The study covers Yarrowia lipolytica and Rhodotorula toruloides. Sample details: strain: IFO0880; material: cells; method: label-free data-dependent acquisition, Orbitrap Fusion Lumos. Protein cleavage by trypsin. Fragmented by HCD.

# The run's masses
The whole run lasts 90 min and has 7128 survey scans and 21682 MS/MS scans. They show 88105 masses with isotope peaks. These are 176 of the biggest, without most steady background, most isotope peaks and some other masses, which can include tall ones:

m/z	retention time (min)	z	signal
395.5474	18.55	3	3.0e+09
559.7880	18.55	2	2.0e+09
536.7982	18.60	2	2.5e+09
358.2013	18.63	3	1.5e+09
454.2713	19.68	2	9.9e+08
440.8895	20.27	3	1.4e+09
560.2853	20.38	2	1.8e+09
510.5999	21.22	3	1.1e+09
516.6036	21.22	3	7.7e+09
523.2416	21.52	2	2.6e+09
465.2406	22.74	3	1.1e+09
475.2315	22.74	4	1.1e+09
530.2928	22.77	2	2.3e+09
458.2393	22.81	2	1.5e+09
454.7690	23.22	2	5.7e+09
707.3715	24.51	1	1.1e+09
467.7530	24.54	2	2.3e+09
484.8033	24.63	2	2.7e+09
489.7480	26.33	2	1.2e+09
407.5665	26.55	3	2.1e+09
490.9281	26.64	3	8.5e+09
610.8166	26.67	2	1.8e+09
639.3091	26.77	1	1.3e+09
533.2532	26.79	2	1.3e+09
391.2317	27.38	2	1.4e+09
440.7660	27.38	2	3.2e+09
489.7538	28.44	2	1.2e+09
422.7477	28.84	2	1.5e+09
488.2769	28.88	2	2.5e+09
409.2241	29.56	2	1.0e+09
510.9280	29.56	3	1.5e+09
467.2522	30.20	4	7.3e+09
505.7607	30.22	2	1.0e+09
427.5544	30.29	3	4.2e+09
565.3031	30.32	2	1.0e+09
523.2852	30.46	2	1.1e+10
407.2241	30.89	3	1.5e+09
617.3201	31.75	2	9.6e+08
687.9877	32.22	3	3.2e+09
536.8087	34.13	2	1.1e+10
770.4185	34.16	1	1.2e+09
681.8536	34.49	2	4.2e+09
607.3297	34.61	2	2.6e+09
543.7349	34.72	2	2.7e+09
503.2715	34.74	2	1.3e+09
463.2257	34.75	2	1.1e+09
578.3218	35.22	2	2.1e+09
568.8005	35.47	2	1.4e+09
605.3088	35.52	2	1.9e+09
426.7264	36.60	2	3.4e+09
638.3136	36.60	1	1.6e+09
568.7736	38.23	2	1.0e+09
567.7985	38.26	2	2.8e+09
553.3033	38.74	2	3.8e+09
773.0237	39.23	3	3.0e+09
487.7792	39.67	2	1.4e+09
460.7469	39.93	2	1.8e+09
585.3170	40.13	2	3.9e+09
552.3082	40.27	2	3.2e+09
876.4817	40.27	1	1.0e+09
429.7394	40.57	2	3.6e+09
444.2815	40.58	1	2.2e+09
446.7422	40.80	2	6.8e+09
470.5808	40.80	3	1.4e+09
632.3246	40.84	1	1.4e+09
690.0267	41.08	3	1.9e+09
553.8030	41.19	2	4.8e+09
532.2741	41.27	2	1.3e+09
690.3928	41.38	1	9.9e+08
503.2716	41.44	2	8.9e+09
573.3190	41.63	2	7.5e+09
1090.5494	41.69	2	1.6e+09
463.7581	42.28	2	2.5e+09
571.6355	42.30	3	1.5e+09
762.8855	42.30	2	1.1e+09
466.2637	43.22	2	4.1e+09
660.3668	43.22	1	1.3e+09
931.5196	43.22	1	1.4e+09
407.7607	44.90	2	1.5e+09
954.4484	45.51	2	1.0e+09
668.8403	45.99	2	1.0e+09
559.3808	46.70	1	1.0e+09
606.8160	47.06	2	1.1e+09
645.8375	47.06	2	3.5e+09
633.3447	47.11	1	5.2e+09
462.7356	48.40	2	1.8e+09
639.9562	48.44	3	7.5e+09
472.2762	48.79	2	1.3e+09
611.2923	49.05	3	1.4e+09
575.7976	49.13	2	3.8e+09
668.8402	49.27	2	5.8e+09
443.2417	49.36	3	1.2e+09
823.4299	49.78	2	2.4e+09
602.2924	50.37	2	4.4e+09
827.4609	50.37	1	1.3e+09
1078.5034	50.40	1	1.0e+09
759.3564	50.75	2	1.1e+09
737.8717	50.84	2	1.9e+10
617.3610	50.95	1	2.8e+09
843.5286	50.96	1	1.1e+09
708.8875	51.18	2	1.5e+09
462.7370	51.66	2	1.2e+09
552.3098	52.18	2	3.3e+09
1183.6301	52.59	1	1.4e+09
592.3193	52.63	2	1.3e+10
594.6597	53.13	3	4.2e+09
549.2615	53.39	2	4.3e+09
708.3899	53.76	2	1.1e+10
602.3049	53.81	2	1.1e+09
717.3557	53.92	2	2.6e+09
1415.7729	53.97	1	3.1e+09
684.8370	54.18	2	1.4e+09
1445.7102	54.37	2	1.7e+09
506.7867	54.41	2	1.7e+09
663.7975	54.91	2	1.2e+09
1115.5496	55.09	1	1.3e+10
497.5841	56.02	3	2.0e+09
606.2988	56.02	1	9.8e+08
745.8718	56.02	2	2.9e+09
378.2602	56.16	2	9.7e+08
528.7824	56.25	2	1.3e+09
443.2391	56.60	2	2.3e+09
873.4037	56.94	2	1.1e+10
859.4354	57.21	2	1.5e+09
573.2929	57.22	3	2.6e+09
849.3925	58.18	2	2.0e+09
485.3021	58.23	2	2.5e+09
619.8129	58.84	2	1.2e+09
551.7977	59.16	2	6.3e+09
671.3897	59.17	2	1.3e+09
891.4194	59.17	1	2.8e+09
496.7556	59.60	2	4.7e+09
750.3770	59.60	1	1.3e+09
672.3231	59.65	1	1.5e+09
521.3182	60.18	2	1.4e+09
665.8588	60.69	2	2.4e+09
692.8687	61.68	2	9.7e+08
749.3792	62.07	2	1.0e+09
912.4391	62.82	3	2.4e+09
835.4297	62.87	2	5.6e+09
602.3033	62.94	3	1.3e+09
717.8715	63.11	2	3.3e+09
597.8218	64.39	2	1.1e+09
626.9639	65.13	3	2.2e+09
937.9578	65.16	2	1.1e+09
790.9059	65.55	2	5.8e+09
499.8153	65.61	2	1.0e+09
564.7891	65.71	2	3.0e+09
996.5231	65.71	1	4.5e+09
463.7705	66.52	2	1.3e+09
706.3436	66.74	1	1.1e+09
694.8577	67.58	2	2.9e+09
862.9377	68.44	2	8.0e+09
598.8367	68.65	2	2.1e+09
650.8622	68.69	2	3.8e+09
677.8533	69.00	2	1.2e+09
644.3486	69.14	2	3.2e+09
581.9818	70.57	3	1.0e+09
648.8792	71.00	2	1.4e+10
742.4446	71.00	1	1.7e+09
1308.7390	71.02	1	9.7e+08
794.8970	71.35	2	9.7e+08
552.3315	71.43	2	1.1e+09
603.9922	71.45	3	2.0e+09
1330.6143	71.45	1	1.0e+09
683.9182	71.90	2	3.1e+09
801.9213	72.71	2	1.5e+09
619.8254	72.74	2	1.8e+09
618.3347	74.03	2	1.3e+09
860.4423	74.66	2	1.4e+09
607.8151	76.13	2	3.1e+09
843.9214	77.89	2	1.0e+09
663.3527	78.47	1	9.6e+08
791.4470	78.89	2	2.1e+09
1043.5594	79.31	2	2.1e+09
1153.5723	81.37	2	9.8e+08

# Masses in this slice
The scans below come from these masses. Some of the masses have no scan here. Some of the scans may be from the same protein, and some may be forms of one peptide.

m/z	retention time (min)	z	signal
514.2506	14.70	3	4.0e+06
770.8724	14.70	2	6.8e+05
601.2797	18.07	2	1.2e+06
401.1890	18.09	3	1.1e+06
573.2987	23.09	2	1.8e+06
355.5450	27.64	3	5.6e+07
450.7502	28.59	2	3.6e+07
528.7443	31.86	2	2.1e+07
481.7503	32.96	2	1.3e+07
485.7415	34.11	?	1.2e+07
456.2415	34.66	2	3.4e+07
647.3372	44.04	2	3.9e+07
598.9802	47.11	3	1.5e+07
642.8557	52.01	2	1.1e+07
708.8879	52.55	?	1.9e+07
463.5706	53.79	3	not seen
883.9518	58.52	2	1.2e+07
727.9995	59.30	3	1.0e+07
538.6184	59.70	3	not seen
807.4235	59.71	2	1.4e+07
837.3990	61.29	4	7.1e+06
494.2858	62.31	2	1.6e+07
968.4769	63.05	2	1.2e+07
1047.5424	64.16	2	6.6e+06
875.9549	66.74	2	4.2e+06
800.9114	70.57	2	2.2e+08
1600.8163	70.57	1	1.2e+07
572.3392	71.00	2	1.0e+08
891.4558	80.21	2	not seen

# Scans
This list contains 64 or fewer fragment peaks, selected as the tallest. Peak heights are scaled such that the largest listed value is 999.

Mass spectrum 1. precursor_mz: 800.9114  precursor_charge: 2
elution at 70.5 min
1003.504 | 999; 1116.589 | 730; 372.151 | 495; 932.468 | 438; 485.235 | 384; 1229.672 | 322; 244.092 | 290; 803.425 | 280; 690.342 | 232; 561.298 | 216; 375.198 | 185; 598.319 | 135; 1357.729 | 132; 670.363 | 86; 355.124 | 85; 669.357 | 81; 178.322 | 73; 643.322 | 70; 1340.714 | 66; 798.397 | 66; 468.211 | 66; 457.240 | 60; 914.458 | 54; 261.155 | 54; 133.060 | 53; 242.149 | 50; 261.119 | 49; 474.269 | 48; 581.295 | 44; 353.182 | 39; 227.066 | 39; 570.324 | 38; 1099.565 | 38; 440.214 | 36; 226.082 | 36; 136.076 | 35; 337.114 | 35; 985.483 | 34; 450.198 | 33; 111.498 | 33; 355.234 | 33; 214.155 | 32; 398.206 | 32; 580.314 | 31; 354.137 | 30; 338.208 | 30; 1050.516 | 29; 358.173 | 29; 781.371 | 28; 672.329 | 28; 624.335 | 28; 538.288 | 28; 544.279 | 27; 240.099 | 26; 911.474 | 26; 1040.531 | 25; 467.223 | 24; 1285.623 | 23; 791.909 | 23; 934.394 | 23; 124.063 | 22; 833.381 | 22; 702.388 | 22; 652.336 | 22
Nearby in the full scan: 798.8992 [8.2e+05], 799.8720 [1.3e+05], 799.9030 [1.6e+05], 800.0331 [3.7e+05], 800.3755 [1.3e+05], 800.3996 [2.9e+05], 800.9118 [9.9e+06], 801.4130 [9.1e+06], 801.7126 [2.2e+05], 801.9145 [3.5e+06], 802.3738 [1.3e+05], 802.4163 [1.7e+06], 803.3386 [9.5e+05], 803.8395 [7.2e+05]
Fragment matches: 261.155: y3; 375.198: y4; 474.269: y5; 561.298: y6; 690.342: y7; 803.425: y8; 932.468: y9; 1003.504: y10; 1116.589: y11; 1229.672: y12; 1357.729: y13; 244.092: b2; 372.151: b3; 485.235: b4; 598.319: b5; 669.357: b6; 798.397: b7; 911.474: b8; 1040.531: b9; 358.173: y4-NH3; 457.240: y5-NH3; 672.329: y7-H2O; 914.458: y9-H2O; 1099.565: y11-NH3; 1340.714: y13-NH3; 670.363: y13-H2O++; 226.082: b2-H2O; 227.066: b2-NH3; 354.137: b3-H2O; 355.124: b3-NH3; 467.223: b4-H2O; 468.211: b4-NH3; 580.314: b5-H2O; 581.295: b5-NH3; 781.371: b7-NH3; 570.324: a5; 791.909: prec-H2O++; 214.155: int(QL-CO); 242.149: int(QL); 355.234: int(QLL)
Proposed peptides:
1. DQQLLAEIESVNGGK [very strong]
Protein: BY PROTMAP: gi|472581701|gb|EMS19424.1| aldehyde dehydrogenase, mitochondrial [Rhodosporidium toruloides NP11] gi|647398335|emb|CDR42149.1| RHTO0S06e10352g1_1 [Rhodosporidium toruloides] (FGENESH: predicted gene_3.594, A0A0K3CCJ4)

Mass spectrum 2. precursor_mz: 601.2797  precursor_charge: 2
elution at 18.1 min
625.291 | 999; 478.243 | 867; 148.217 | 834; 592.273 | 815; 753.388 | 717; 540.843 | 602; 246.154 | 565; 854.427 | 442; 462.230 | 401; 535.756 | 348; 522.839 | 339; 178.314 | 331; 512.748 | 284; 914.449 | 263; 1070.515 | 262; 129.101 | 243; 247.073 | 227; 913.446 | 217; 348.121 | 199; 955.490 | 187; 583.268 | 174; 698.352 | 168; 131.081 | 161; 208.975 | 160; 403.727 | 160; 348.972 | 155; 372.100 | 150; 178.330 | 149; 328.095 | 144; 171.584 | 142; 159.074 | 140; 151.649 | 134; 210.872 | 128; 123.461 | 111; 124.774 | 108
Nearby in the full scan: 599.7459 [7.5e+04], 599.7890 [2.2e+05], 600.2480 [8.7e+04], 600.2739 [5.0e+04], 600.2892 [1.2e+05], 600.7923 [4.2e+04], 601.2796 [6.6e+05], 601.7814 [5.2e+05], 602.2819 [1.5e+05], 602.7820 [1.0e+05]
Fragment matches: 246.154: y2; 462.230: y4; 625.291: y5; 753.388: y6; 854.427: y7; 955.490: y8; 478.243: y8++; 1070.515: y9; 535.756: y9++; 247.073: b2; 348.121: b3; 592.273: prec-H2O++
Proposed peptides:
1. MDTTKYSEAR [very strong]
Protein: Elongation factor 1-alpha (AAT19DRAFT_12693, A0A2T0AH02)

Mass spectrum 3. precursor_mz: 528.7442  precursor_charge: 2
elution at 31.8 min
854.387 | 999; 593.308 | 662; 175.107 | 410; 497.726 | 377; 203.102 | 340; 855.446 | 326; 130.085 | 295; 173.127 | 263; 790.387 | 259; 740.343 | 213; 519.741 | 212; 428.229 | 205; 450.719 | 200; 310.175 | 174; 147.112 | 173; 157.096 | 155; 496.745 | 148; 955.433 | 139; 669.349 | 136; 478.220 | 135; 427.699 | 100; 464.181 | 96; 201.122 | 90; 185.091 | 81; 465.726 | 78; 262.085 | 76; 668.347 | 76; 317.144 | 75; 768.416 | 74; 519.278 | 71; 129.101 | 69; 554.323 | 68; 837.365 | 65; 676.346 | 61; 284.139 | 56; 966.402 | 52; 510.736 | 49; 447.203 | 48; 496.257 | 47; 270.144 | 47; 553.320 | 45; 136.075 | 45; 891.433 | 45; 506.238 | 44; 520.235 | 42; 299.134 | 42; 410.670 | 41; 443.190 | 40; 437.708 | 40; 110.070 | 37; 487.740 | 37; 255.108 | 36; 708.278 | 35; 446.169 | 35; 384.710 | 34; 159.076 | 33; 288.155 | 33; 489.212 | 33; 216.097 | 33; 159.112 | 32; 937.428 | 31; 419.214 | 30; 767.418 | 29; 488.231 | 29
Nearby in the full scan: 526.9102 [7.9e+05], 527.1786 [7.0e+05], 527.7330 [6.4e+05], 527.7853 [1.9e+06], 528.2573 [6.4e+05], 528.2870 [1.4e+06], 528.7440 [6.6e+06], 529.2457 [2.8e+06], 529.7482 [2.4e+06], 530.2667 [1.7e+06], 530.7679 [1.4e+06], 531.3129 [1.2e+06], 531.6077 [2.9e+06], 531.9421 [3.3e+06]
Fragment matches: 147.112: y1; 310.175: y2; 496.257: y3; 593.308: y4; 740.343: y5; 854.387: y6; 427.699: y6++; 955.433: y7; 478.220: y7++; 203.102: b2; 317.144: b3; 464.181: b4; 129.101: y1-H2O; 130.085: y1-NH3; 676.346: y5-CH4SO; 790.387: y6-CH4SO; 837.365: y6-NH3; 891.433: y7-CH4SO; 937.428: y7-H2O; 185.091: b2-H2O; 299.134: b3-H2O; 446.169: b4-H2O; 175.107: a2; 496.745: prec-CH4SO++; 519.741: prec-H2O++; 520.235: prec-NH3++; 216.097: int(TN); 262.085: int(NM[+15.9949]); 284.139: int(PW); 447.203: int(PWY); 136.075: imm. Y
Proposed peptides:
1. TTNM[+15.9949]PWYK [very strong]
Protein: Elongation factor 1-alpha (AAT19DRAFT_12693, A0A2T0AH02)

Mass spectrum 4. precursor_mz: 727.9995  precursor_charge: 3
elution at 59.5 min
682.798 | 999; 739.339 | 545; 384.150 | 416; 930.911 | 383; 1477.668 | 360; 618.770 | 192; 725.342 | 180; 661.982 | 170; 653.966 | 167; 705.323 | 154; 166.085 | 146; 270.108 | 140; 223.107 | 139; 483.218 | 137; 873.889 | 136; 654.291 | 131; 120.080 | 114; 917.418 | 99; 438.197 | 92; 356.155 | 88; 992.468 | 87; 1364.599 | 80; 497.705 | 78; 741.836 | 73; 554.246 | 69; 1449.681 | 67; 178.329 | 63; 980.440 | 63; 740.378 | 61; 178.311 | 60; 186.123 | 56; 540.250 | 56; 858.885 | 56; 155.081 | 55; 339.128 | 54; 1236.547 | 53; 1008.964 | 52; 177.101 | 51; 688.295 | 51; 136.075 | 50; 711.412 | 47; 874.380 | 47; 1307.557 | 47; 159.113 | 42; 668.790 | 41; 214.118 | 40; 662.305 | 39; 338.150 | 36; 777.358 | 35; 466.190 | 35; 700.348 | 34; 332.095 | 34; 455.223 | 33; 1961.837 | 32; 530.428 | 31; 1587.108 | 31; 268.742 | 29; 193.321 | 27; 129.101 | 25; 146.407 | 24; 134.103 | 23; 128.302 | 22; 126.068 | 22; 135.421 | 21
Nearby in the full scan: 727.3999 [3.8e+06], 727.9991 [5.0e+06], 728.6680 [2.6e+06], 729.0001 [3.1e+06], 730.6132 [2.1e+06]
Fragment matches: 166.085: y1; 223.107: y2; 705.323: y7; 497.705: b8++; 554.246: b9++; 1236.547: b10; 618.770: b10++; 1307.557: b11; 654.291: b11++; 1364.599: b12; 682.798: b12++; 1477.668: b13; 739.339: b13++; 873.889: b16++; 930.911: b17++; 980.440: b18++; 1008.964: b19++; 688.295: y7-NH3; 159.113: a2; 1449.681: a13; 155.081: int(PG); 186.123: int(NV-CO); 214.118: int(NV); 270.108: int(PGD); 384.150: int(PGDN); 483.218: int(PGDNV); 120.080: imm. F
Proposed peptides:
1. SVEM[+15.9949]HHEQLEAGLPGDNVGF [moderate]
2. SVEMHH[+15.9949]EQLEAGLPGDNVGF [very weak]
3. SVEMH[+15.9949]HEQLEAGLPGDNVGF [very weak]
The doubt is over which residue is modified.
Protein: Elongation factor 1-alpha (AAT19DRAFT_12693, A0A2T0AH02)

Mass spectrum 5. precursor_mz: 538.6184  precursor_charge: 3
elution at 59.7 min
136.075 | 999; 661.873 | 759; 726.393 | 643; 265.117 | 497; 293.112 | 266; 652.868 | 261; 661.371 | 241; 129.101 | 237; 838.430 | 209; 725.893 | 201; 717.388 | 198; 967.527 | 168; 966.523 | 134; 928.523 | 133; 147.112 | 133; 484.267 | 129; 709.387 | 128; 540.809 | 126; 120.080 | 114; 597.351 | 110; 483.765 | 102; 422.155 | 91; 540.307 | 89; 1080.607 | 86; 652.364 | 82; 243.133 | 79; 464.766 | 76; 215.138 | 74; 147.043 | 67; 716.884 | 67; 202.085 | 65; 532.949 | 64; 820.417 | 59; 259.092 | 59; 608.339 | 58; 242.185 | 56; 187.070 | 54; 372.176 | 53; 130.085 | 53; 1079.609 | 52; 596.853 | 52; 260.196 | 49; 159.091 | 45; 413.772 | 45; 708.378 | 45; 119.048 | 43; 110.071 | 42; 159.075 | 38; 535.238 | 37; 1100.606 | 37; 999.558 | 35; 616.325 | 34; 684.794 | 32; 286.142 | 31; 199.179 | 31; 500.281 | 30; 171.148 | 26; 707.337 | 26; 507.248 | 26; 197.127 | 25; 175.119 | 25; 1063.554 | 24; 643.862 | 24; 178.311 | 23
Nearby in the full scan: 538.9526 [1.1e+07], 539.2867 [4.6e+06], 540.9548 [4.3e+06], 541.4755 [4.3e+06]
Fragment matches: 147.112: y1; 260.196: y2; 608.339: y5; 709.387: y6; 838.430: y7; 966.523: y8; 483.765: y8++; 1079.609: y9; 540.307: y9++; 596.853: y10++; 661.371: y11++; 725.893: y12++; 484.267: y12+++; 293.112: b2; 422.155: b3; 535.238: b4; 129.101: y1-H2O; 130.085: y1-NH3; 242.185: y2-H2O; 820.417: y7-H2O; 652.364: y11-H2O++; 716.884: y12-H2O++; 265.117: a2; 215.138: int(EI-CO); 243.133: int(EI); 259.092: int(EE); 372.176: int(EEI); 120.080: imm. F; 136.075: imm. Y
Proposed peptides:
1. YEEIIKETSNFIK [very strong]
Protein: Elongation factor 1-alpha (AAT19DRAFT_12693, A0A2T0AH02)

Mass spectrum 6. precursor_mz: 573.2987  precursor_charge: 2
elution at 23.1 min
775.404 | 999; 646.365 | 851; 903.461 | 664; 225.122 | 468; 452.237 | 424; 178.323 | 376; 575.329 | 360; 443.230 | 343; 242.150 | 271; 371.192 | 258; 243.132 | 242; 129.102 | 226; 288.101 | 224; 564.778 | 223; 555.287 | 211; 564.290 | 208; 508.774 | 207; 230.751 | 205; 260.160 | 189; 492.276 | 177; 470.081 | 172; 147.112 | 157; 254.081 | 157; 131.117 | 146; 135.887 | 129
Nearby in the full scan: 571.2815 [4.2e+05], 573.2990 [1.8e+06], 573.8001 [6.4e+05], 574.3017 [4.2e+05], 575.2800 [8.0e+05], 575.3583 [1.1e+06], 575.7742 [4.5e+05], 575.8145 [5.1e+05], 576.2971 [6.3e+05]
Fragment matches: 147.112: y1; 575.329: y5; 646.365: y6; 775.404: y7; 903.461: y8; 452.237: y8++; 508.774: y9++; 243.132: b2; 371.192: b3; 129.102: y1-H2O; 443.230: y8-H2O++; 225.122: b2-H2O; 564.290: prec-H2O++; 564.778: prec-NH3++; 242.150: int(LQ)
Proposed peptides:
1. [+42.0106]-SLQEASNARK [very strong]
Protein: Cwf18 pre-mRNA splicing factor-domain containing protein (FGENESH: predicted gene_7.186, A0A0K3CHC8)

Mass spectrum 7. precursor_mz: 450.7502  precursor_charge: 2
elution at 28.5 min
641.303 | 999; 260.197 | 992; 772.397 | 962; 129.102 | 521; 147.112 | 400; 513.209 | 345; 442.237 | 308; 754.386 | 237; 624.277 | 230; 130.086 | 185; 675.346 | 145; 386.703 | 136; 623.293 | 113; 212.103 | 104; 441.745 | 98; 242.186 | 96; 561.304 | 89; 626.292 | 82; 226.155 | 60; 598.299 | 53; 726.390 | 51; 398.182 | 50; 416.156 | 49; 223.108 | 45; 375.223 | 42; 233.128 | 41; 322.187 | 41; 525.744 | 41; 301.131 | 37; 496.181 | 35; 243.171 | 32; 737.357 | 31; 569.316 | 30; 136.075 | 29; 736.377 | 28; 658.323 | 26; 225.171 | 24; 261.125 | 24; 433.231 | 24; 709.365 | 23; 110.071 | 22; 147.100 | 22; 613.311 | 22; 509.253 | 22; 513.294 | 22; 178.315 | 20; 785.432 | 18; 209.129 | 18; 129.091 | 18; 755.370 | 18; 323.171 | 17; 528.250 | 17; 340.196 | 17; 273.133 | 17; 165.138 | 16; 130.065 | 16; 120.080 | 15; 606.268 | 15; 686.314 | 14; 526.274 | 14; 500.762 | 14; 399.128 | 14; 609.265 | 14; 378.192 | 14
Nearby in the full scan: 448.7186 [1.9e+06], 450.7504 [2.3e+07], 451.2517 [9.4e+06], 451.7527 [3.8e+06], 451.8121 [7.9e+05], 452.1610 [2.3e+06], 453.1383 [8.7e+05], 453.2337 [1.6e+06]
Fragment matches: 147.112: y1; 260.197: y2; 375.223: y3; 561.304: y4; 675.346: y5; 772.397: y6; 386.703: y6++; 226.155: b2; 340.196: b3; 526.274: b4; 641.303: b5; 754.386: b6; 129.102: y1-H2O; 130.086: y1-NH3; 242.186: y2-H2O; 243.171: y2-NH3; 658.323: y5-NH3; 755.370: y6-NH3; 378.192: y6-NH3++; 209.129: b2-NH3; 322.187: b3-H2O; 323.171: b3-NH3; 509.253: b4-NH3; 623.293: b5-H2O; 624.277: b5-NH3; 736.377: b6-H2O; 737.357: b6-NH3; 613.311: a5; 726.390: a6; 441.745: prec-H2O++; 442.237: prec-NH3++; 212.103: int(PN); 273.133: int(NW-CO); 301.131: int(NW); 398.182: int(PNW); 416.156: int(NWD); 513.209: int(PNWD); 626.292: int(PNWDL)
Proposed peptides:
1. KPNWDLK [very strong]
Protein: Cwf18 pre-mRNA splicing factor-domain containing protein (FGENESH: predicted gene_7.186, A0A0K3CHC8)

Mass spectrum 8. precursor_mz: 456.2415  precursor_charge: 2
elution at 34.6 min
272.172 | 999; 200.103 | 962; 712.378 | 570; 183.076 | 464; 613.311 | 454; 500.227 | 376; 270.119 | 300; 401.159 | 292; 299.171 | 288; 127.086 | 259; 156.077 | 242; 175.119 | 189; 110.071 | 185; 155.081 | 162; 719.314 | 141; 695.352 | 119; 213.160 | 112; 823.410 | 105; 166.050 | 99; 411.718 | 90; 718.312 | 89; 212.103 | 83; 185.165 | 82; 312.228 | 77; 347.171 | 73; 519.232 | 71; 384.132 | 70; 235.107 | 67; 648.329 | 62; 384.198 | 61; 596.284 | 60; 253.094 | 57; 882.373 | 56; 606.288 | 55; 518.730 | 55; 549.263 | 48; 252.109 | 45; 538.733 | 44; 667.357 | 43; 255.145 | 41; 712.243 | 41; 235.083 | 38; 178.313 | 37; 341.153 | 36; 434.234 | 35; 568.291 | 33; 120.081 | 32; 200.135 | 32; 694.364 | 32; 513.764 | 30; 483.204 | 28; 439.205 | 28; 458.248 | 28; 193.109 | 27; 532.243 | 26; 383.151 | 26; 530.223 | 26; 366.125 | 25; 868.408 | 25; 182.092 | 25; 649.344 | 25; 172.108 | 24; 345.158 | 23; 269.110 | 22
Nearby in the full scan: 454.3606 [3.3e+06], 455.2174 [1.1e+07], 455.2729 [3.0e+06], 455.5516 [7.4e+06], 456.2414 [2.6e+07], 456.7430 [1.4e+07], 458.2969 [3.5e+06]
Fragment matches: 156.077: y1; 270.119: y2; 401.159: y3; 500.227: y4; 613.311: y5; 712.378: y6; 200.103: b2; 299.171: b3; 252.109: y2-H2O; 253.094: y2-NH3; 383.151: y3-H2O; 384.132: y3-NH3; 483.204: y4-NH3; 596.284: y5-NH3; 695.352: y6-NH3; 823.410: y7-NH3; 182.092: b2-H2O; 183.076: b2-NH3; 172.108: a2; 185.165: int(VI-CO); 213.160: int(VI); 312.228: int(VIV); 345.158: int(VMN); 110.071: imm. H
Proposed peptides:
1. AQVIVMNH [very strong]
Protein: Elongation factor 1-alpha (AAT19DRAFT_12693, A0A2T0AH02)

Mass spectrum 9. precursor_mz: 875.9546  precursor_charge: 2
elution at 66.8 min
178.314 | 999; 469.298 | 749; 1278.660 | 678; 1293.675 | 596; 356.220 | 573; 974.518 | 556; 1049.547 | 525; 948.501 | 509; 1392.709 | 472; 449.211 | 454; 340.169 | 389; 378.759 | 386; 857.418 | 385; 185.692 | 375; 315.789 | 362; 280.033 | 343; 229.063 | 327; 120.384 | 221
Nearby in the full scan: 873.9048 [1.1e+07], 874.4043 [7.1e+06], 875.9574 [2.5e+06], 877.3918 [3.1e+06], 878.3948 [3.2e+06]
Fragment matches: 974.518: y9; 1293.675: y12; 1392.709: y13
Proposed peptides:
1. AGMVVTFAPSNVTTEVK [weak]
Protein: Elongation factor 1-alpha (AAT19DRAFT_12693, A0A2T0AH02), if the peptide is right

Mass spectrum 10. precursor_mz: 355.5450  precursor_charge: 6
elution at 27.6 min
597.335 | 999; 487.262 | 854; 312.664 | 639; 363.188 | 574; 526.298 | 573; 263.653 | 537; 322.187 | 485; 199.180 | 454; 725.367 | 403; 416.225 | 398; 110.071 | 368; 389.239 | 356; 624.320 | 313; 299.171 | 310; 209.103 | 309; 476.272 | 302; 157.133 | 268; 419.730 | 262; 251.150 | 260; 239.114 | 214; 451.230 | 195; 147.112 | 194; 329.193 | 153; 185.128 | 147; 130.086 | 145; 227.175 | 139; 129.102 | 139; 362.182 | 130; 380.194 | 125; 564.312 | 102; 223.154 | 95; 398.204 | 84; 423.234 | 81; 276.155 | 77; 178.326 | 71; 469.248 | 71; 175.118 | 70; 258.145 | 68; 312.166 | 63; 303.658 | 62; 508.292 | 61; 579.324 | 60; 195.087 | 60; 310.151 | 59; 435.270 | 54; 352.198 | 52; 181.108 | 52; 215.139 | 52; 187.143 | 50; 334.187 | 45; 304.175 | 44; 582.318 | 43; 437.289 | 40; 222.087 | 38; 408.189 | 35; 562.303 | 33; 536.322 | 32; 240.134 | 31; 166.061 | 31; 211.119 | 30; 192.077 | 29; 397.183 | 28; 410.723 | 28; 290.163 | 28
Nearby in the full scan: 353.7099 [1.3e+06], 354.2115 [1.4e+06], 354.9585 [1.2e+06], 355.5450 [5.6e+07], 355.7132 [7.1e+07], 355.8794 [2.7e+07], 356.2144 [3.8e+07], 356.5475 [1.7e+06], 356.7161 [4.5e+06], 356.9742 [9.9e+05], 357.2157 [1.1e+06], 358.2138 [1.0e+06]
Fragment matches: none made
Proposed peptides: no confident match

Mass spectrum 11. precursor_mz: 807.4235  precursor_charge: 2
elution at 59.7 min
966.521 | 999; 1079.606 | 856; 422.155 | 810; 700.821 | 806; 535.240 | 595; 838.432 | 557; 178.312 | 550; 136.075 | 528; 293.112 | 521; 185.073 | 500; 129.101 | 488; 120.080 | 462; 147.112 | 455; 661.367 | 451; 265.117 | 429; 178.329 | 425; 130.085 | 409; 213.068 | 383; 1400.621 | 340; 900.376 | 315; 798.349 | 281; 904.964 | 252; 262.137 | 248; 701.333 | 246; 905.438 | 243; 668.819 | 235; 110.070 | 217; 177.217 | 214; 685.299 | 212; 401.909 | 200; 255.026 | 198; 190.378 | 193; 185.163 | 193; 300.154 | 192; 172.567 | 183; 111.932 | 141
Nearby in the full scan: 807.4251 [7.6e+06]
The same neutral mass as scan 5, in a different charge state and at about the same time. Shared peaks include that scan's b2, b3, b4, y1, y7, y8, y9 and y11++.
Fragment matches: 147.112: y1; 838.432: y7; 966.521: y8; 1079.606: y9; 661.367: y11++; 293.112: b2; 422.155: b3; 535.240: b4; 129.101: y1-H2O; 130.085: y1-NH3; 668.819: b11-H2O++; 265.117: a2; 120.080: imm. F; 136.075: imm. Y
Proposed peptides:
1. YEEIIKETSNFIK [very strong]
Protein: Elongation factor 1-alpha (AAT19DRAFT_12693, A0A2T0AH02)

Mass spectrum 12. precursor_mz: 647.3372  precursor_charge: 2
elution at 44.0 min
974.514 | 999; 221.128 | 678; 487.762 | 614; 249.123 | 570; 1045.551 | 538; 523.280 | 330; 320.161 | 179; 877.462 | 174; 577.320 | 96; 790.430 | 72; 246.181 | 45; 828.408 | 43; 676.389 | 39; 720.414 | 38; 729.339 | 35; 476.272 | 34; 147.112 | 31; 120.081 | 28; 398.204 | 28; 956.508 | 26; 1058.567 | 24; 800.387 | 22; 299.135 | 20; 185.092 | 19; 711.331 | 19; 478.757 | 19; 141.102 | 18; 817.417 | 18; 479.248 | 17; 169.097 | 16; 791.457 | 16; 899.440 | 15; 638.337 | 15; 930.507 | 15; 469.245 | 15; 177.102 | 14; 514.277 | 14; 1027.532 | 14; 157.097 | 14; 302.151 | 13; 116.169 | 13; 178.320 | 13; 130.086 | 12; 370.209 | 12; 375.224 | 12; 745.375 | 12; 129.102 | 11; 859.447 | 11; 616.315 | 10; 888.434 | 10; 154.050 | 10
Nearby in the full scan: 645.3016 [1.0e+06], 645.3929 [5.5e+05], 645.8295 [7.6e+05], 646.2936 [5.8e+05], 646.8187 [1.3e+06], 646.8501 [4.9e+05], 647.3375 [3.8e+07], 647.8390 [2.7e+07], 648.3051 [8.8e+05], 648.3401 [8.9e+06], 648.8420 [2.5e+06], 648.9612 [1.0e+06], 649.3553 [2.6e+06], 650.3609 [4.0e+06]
Fragment matches: 147.112: y1; 246.181: y2; 375.224: y3; 476.272: y4; 577.320: y5; 676.389: y6; 790.430: y7; 877.462: y8; 974.514: y9; 487.762: y9++; 1045.551: y10; 523.280: y10++; 249.123: b2; 320.161: b3; 129.102: y1-H2O; 130.086: y1-NH3; 859.447: y8-H2O; 956.508: y9-H2O; 478.757: y9-H2O++; 479.248: y9-NH3++; 1027.532: y10-H2O; 514.277: y10-H2O++; 302.151: b3-H2O; 800.387: b8-H2O; 221.128: a2; 638.337: prec-H2O++; 141.102: int(AP-CO); 157.097: int(PS-CO); 169.097: int(AP); 185.092: int(PS); 299.135: int(PSN); 398.204: int(PSNV); 120.081: imm. F
Proposed peptides:
1. TFAPSNVTTEVK [very strong]
Protein: Elongation factor 1-alpha (AAT19DRAFT_12693, A0A2T0AH02)

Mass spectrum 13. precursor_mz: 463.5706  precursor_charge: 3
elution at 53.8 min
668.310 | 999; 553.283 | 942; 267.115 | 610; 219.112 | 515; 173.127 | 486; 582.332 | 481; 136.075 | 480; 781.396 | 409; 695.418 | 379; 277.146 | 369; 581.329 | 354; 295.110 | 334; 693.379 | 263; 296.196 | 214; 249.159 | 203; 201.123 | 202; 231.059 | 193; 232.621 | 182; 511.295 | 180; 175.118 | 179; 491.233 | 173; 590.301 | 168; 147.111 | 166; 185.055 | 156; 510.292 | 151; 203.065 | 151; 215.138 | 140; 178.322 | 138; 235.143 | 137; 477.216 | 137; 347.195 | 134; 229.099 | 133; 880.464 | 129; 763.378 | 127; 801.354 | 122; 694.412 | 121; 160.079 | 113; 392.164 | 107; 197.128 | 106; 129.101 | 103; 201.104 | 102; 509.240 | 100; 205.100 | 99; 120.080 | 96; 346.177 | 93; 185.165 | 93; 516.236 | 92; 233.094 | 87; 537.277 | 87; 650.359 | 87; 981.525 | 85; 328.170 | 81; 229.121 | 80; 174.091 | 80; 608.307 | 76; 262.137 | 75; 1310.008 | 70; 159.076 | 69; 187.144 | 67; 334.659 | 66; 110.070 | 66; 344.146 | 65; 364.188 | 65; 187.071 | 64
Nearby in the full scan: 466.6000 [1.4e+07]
Fragment matches: 175.118: y1; 328.170: y2; 553.283: y5; 277.146: y5++; 668.310: y6; 334.659: y6++; 781.396: y7; 880.464: y8; 981.525: y9; 295.110: b2; 509.240: b4; 608.307: b5; 763.378: y7-H2O; 491.233: b4-H2O; 590.301: b5-H2O; 267.115: a2; 159.076: int(DA-CO); 173.127: int(TV-CO); 187.071: int(DA); 187.144: int(IT-CO); 197.128: int(IT-H2O); 201.123: int(TV); 215.138: int(IT); 346.177: int(MIT); 110.070: imm. H; 136.075: imm. Y
Proposed peptides:
1. YMITVIDAPGH[+15.9949]R [weak]
2. YMITVIDAP[+15.9949]GHR [very weak]
The doubt is over which residue is modified.
Protein: Elongation factor 1-alpha (AAT19DRAFT_12693, A0A2T0AH02), if the peptide is right

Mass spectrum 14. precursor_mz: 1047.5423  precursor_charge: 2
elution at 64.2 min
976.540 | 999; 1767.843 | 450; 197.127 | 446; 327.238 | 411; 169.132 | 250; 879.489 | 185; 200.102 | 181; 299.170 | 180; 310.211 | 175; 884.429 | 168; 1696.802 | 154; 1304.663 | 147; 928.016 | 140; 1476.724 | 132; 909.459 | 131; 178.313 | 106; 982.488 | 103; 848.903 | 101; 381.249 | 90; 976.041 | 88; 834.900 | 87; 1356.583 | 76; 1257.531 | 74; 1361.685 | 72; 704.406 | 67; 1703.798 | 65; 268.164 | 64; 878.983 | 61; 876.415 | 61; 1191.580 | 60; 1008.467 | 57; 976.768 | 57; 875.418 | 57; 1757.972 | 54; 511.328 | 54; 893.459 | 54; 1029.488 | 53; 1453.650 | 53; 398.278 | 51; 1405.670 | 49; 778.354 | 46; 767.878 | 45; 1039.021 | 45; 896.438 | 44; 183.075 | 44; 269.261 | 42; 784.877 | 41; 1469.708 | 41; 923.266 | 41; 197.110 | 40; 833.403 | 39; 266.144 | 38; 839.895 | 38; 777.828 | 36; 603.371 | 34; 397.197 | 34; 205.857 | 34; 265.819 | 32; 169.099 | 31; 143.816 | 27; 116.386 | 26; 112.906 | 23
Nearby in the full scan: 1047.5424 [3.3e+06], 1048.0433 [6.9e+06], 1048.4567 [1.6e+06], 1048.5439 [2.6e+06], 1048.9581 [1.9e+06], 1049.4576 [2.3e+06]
Fragment matches: 200.102: b2; 299.170: b3; 511.328: b5; 909.459: b8; 1191.580: b11; 1304.663: b12; 1361.685: b13; 310.211: y3-H2O; 381.249: y4-H2O; 833.403: y16-NH3++; 183.075: b2-NH3; 839.895: b16-NH3++; 875.418: b17-NH3++; 1039.021: prec-NH3++
Proposed peptides:
1. AQVIVM[+15.9949]NHPGQIGNGYAPVL [moderate]
2. AQVIVMNH[+15.9949]PGQIGNGYAPVL [very weak]
3. AQVIVMNHP[+15.9949]GQIGNGYAPVL [very weak]
The doubt is over which residue is modified.
Protein: Elongation factor 1-alpha (AAT19DRAFT_12693, A0A2T0AH02)

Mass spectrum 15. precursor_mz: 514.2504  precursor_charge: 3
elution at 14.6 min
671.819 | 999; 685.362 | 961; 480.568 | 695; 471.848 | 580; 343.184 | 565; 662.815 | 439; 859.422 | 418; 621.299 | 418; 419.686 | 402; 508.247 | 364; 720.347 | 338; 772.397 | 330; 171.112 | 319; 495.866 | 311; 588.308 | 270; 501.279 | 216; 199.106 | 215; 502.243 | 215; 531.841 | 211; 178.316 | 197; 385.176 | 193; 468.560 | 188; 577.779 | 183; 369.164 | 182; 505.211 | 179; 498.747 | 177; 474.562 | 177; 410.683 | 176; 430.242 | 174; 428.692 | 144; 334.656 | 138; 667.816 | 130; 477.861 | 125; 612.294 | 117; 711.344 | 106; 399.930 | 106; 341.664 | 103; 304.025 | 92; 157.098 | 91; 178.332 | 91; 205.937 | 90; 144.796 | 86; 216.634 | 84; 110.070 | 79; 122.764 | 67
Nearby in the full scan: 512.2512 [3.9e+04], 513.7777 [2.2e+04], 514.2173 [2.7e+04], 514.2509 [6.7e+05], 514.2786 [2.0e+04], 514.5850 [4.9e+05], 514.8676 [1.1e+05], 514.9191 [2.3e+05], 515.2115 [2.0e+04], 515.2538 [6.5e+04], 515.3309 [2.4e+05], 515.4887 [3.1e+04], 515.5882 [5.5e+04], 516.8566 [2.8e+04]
Fragment matches: 430.242: y4; 501.279: y5; 588.308: y6; 685.362: y7; 343.184: y7++; 772.397: y8; 859.422: y9; 498.747: y10++; 577.779: y12++; 621.299: y13++; 671.819: y14++; 720.347: y15++; 480.568: y15+++; 199.106: b2; 341.664: b7++; 385.176: b8++; 428.692: b9++; 612.294: y13-H2O++; 662.815: y14-H2O++; 711.344: y15-H2O++; 419.686: b9-H2O++; 171.112: a2; 508.247: prec-H2O+++; 110.070: imm. H
Proposed peptides:
1. TPTSASHSSPSASAPR [very strong]
Protein: Uncharacterized protein (AAT19DRAFT_14568, A0A2T0A877)

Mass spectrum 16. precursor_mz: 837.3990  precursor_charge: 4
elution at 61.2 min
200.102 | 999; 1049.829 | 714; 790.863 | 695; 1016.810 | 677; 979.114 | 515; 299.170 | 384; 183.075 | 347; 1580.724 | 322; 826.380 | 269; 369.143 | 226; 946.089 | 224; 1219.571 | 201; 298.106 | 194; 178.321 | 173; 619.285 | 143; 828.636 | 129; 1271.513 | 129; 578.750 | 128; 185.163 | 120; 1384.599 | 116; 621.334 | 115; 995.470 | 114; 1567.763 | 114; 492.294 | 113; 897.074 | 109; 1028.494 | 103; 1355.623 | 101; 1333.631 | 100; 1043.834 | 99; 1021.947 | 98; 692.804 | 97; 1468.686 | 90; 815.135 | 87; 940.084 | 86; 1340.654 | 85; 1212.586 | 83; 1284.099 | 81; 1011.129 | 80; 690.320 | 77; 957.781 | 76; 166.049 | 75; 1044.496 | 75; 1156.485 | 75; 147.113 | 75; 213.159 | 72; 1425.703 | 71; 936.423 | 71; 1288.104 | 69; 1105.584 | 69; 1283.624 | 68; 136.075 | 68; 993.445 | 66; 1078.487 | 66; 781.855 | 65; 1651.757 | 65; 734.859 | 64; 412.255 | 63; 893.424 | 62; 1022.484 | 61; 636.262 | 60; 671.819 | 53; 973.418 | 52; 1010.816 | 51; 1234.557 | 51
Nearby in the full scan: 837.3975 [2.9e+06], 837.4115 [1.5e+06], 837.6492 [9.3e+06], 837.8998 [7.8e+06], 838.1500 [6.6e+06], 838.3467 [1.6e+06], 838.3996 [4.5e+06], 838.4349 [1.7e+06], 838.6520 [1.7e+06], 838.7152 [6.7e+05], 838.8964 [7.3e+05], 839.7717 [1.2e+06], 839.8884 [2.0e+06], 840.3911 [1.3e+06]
Fragment matches: 147.113: y1; 298.106: y2; 369.143: y3; 619.285: y5; 690.320: y6; 1156.485: y9; 578.750: y9++; 1271.513: y10; 636.262: y10++; 1384.599: y11; 692.804: y11++; 1580.724: y13; 790.863: y13++; 1651.757: y14; 826.380: y14++; 936.423: y16++; 993.445: y17++; 1021.947: y18++; 1078.487: y19++; 1219.571: y22++; 1288.104: y23++; 897.074: y24+++; 946.089: y25+++; 979.114: y26+++; 1016.810: y27+++; 1049.829: y28+++; 200.102: b2; 299.170: b3; 412.255: b4; 781.855: y13-H2O++; 183.075: b2-NH3; 185.163: int(VI-CO); 213.159: int(VI); 136.075: imm. Y
Proposed peptides:
1. AQVIVM[+15.9949]NHPGQIGNGYAPVLDC[+125.0477]HTAHIAC[+47.9847]K [moderate]
2. AQVIVMNH[+15.9949]PGQIGNGYAPVLDC[+125.0477]HTAHIAC[+47.9847]K [very weak]
The doubt is over which residue is modified.
Protein: Elongation factor 1-alpha (AAT19DRAFT_12693, A0A2T0AH02)

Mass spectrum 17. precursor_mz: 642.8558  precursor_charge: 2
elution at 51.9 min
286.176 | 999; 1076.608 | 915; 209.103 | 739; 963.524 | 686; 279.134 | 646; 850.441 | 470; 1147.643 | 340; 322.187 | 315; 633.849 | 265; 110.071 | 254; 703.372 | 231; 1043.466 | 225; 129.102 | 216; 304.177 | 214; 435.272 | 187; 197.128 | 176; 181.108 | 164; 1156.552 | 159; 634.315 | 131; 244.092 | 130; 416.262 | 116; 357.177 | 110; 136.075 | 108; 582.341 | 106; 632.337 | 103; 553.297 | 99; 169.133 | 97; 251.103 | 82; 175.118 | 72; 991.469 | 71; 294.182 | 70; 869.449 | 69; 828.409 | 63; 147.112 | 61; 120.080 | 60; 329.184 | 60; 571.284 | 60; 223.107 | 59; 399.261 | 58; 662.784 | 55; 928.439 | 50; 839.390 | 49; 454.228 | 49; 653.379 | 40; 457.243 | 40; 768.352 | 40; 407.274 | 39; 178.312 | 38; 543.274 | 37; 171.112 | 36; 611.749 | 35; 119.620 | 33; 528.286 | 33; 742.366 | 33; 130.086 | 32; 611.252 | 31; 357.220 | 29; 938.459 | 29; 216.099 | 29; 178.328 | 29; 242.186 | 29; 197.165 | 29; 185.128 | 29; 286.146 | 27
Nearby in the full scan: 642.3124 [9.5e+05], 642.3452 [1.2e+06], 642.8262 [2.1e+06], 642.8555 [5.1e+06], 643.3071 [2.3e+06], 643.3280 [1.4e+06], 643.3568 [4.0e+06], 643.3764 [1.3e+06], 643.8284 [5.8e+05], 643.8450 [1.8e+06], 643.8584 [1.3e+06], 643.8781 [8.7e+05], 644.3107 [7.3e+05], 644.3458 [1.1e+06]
Fragment matches: 175.118: y1; 416.262: y4; 632.337: y6; 703.372: y7; 850.441: y8; 963.524: y9; 1076.608: y10; 1147.643: y11; 209.103: b2; 322.187: b3; 435.272: b4; 582.341: b5; 653.379: b6; 869.449: b8; 304.177: b3-H2O; 181.108: a2; 407.274: a4; 633.849: prec-H2O++; 171.112: int(VA); 185.128: int(AI); 357.177: int(DVAA); 110.071: imm. H; 120.080: imm. F
Proposed peptides:
1. HAILFATDVAAR [very strong]
Protein: ATP-dependent RNA helicase (FGENESH: predicted gene_1.321, A0A0K3C7L1)

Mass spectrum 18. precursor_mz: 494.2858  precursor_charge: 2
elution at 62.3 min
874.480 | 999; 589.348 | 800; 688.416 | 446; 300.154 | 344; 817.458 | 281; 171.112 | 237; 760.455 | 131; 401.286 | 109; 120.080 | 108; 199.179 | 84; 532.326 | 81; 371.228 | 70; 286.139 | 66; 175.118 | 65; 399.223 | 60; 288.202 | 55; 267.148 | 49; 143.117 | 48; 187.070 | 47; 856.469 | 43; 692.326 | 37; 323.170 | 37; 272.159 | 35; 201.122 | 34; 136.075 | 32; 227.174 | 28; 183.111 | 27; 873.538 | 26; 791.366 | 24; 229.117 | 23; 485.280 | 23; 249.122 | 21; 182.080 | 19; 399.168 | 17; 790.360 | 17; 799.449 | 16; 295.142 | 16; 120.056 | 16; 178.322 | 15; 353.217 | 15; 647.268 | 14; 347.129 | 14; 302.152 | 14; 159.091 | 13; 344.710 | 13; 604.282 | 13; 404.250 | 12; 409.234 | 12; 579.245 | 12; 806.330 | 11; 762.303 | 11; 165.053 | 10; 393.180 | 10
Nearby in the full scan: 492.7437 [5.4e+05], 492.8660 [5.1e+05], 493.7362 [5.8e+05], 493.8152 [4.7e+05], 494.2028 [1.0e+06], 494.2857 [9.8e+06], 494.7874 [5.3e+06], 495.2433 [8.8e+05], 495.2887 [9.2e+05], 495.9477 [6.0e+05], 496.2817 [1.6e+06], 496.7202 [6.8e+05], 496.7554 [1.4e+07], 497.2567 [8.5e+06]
Fragment matches: 175.118: y1; 288.202: y2; 401.286: y3; 532.326: y4; 589.348: y5; 688.416: y6; 344.710: y6++; 817.458: y7; 409.234: y7++; 874.480: y8; 171.112: b2; 300.154: b3; 399.223: b4; 799.449: y7-H2O; 856.469: y8-H2O; 143.117: a2; 272.159: a3; 371.228: a4; 485.280: prec-H2O++; 187.070: int(GE); 199.179: int(LL-CO); 201.122: int(EV-CO); 227.174: int(LL); 229.117: int(EV); 286.139: int(GEV); 302.152: int(GML)
Proposed peptides:
1. IGEVGMLLR [very strong]
Protein: Large ribosomal subunit protein bL28m (FGENESH: predicted gene_2.199, A0A0K3C661)

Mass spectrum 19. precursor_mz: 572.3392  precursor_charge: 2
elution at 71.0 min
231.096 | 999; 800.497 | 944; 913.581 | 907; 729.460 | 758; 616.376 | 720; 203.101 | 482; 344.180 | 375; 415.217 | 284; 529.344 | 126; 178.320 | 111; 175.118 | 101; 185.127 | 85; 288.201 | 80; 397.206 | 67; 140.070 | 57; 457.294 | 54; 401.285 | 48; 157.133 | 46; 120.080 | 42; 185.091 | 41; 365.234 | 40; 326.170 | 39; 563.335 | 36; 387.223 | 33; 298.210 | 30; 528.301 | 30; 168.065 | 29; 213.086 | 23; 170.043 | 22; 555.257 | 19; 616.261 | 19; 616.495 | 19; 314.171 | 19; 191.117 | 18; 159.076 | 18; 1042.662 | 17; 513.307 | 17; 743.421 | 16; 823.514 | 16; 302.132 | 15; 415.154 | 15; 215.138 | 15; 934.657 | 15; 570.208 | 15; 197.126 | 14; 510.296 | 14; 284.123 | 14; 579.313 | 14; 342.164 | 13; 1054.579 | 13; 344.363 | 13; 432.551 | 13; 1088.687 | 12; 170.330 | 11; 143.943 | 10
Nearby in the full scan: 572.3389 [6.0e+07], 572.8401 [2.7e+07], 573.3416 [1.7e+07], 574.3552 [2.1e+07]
Fragment matches: 175.118: y1; 288.201: y2; 401.285: y3; 529.344: y4; 616.376: y5; 729.460: y6; 365.234: y6++; 800.497: y7; 913.581: y8; 457.294: y8++; 231.096: b2; 344.180: b3; 415.217: b4; 528.301: b5; 513.307: y9-NH3++; 213.086: b2-H2O; 326.170: b3-H2O; 397.206: b4-H2O; 510.296: b5-H2O; 203.101: a2; 387.223: a4; 563.335: prec-H2O++; 157.133: int(LA-CO); 185.127: int(LA); 298.210: int(LAI); 314.171: int(ELA)
Proposed peptides:
1. TELAISQLIR [very strong]
Protein: Cwf18 pre-mRNA splicing factor-domain containing protein (FGENESH: predicted gene_7.186, A0A0K3CHC8)

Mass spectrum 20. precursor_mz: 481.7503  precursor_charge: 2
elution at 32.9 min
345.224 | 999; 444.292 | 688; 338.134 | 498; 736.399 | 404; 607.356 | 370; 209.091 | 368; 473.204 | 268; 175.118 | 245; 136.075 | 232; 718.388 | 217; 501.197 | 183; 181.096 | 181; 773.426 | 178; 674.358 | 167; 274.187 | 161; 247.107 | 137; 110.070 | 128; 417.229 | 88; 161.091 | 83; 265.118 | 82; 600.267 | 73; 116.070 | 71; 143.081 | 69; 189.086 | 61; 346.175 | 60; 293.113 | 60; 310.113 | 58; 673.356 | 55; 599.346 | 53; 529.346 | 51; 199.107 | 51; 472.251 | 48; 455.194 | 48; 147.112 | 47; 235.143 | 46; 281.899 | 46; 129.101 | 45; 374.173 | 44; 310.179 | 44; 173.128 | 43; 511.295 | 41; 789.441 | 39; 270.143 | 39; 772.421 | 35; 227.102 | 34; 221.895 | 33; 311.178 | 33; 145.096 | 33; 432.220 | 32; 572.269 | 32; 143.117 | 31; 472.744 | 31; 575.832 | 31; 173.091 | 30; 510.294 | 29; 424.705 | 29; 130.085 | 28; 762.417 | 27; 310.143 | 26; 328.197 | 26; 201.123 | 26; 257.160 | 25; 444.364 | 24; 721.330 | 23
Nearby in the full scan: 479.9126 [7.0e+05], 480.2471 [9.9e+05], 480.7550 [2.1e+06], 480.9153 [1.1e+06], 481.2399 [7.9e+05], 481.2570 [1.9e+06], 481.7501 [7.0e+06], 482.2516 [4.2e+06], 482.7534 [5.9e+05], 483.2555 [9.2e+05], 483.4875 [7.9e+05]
Fragment matches: 175.118: y1; 274.187: y2; 345.224: y3; 444.292: y4; 607.356: y5; 736.399: y6; 417.229: y7++; 227.102: b2; 257.160: y2-NH3; 328.197: y3-NH3; 718.388: y6-H2O; 209.091: b2-H2O; 338.134: b3-H2O; 501.197: b4-H2O; 600.267: b5-H2O; 199.107: a2; 472.744: prec-H2O++; 265.118: int(EY-CO); 293.113: int(EY); 136.075: imm. Y
Proposed peptides:
1. EPEYVAVR [very strong]
Protein: ATP-dependent RNA helicase (FGENESH: predicted gene_1.321, A0A0K3C7L1)

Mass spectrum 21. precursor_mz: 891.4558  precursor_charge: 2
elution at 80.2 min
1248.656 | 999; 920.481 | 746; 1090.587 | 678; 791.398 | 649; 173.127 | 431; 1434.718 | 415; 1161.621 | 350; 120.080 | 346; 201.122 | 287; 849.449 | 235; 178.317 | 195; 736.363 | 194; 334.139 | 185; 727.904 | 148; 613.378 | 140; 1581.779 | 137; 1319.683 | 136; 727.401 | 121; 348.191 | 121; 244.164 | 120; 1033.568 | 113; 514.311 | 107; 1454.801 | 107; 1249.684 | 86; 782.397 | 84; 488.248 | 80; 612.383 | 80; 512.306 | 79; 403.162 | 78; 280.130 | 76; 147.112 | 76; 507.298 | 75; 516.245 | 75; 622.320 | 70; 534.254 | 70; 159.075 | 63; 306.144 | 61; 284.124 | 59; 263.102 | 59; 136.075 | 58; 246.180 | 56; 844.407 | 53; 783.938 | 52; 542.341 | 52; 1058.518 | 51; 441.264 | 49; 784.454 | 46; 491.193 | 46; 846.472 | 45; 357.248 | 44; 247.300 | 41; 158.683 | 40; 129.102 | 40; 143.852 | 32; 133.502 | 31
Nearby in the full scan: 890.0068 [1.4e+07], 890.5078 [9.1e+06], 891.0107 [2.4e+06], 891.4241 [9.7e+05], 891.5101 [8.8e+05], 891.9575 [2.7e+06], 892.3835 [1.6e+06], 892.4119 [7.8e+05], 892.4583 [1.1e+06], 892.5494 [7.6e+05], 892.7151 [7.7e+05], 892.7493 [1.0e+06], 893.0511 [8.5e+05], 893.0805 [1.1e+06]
Fragment matches: none made
Proposed peptides: none found

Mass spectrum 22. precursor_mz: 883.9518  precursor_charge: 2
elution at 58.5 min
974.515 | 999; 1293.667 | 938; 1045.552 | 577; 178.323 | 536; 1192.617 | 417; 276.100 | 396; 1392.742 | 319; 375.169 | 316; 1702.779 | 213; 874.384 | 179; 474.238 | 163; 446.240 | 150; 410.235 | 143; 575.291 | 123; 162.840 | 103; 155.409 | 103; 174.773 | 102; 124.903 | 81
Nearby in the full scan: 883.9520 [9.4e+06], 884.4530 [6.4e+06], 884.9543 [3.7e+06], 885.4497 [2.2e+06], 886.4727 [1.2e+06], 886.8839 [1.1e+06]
Fragment matches: 974.515: y9; 1045.552: y10; 1192.617: y11; 1293.667: y12; 1392.742: y13; 276.100: b3; 375.169: b4; 474.238: b5; 575.291: b6; 446.240: a5
Proposed peptides:
1. AGM[+15.9949]VVTFAPSNVTTEVK [strong]
Protein: Elongation factor 1-alpha (AAT19DRAFT_12693, A0A2T0AH02)

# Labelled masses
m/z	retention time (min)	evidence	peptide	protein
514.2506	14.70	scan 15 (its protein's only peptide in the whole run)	TPTSASHSSPSASAPR	Uncharacterized protein (A0A2T0A877) (rests on one peptide)
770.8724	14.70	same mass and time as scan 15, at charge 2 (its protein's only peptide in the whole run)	TPTSASHSSPSASAPR	Uncharacterized protein (A0A2T0A877) (rests on one peptide)
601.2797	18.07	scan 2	MDTTKYSEAR	Elongation factor 1-alpha (A0A2T0AH02)
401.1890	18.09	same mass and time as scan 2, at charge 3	MDTTKYSEAR	Elongation factor 1-alpha (A0A2T0AH02)
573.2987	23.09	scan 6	[+42.0106]-SLQEASNARK	Cwf18 pre-mRNA splicing factor-domain containing protein (A0A0K3CHC8)
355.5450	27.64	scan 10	unknown	-
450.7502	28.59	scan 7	KPNWDLK	Cwf18 pre-mRNA splicing factor-domain containing protein (A0A0K3CHC8)
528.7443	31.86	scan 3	TTNM[+15.9949]PWYK	Elongation factor 1-alpha (A0A2T0AH02)
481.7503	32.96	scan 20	EPEYVAVR	ATP-dependent RNA helicase (A0A0K3C7L1)
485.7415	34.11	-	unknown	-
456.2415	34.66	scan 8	AQVIVMNH	Elongation factor 1-alpha (A0A2T0AH02)
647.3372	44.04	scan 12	TFAPSNVTTEVK	Elongation factor 1-alpha (A0A2T0AH02)
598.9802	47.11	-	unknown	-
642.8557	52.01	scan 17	HAILFATDVAAR	ATP-dependent RNA helicase (A0A0K3C7L1)
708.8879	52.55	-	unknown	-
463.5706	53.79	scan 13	YMITVIDAPGH[+15.9949]R (uncertain)	Elongation factor 1-alpha (A0A2T0AH02), if the peptide is right
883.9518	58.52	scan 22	AGM[+15.9949]VVTFAPSNVTTEVK	Elongation factor 1-alpha (A0A2T0AH02)
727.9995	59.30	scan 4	SVEM[+15.9949]HHEQLEAGLPGDNVGF (site uncertain)	Elongation factor 1-alpha (A0A2T0AH02)
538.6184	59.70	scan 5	YEEIIKETSNFIK	Elongation factor 1-alpha (A0A2T0AH02)
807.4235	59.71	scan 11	YEEIIKETSNFIK	Elongation factor 1-alpha (A0A2T0AH02)
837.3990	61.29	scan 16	AQVIVM[+15.9949]NHPGQIGNGYAPVLDC[+125.0477]HTAHIAC[+47.9847]K (site uncertain)	Elongation factor 1-alpha (A0A2T0AH02)
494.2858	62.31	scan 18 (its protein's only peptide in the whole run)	IGEVGMLLR	Large ribosomal subunit protein bL28m (A0A0K3C661) (rests on one peptide)
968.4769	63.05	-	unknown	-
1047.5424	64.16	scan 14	AQVIVM[+15.9949]NHPGQIGNGYAPVL (site uncertain)	Elongation factor 1-alpha (A0A2T0AH02)
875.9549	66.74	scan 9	AGMVVTFAPSNVTTEVK (uncertain)	Elongation factor 1-alpha (A0A2T0AH02), if the peptide is right
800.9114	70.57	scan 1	DQQLLAEIESVNGGK	BY PROTMAP: gi|472581701|gb|EMS19424.1| aldehyde dehydrogenase, mitochondrial [Rhodosporidium toruloides NP11] gi|647398335|emb|CDR42149.1| RHTO0S06e10352g1_1 [Rhodosporidium toruloides] (A0A0K3CCJ4)
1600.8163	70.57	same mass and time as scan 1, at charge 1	DQQLLAEIESVNGGK	BY PROTMAP: gi|472581701|gb|EMS19424.1| aldehyde dehydrogenase, mitochondrial [Rhodosporidium toruloides NP11] gi|647398335|emb|CDR42149.1| RHTO0S06e10352g1_1 [Rhodosporidium toruloides] (A0A0K3CCJ4)
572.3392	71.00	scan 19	TELAISQLIR	Cwf18 pre-mRNA splicing factor-domain containing protein (A0A0K3CHC8)
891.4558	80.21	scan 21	unknown	-

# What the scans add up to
- Scans 2, 3, 4, 5, 8, 11, 12, 14, 16 and 22: 9 peptides of Elongation factor 1-alpha (AAT19DRAFT_12693, A0A2T0AH02). These scans cover residues 155-177, 203-210, 272-308 and 340-369 of its 461 residues. Scans 9 and 13 may belong here too.
- Scans 6, 7 and 19: 3 peptides of Cwf18 pre-mRNA splicing factor-domain containing protein (FGENESH: predicted gene_7.186, A0A0K3CHC8). These scans cover residues 2-11, 95-101 and 115-124 of its 161 residues.
- Scans 17 and 20: 2 peptides of ATP-dependent RNA helicase (FGENESH: predicted gene_1.321, A0A0K3C7L1). These scans cover residues 248-255 and 363-374 of its 822 residues.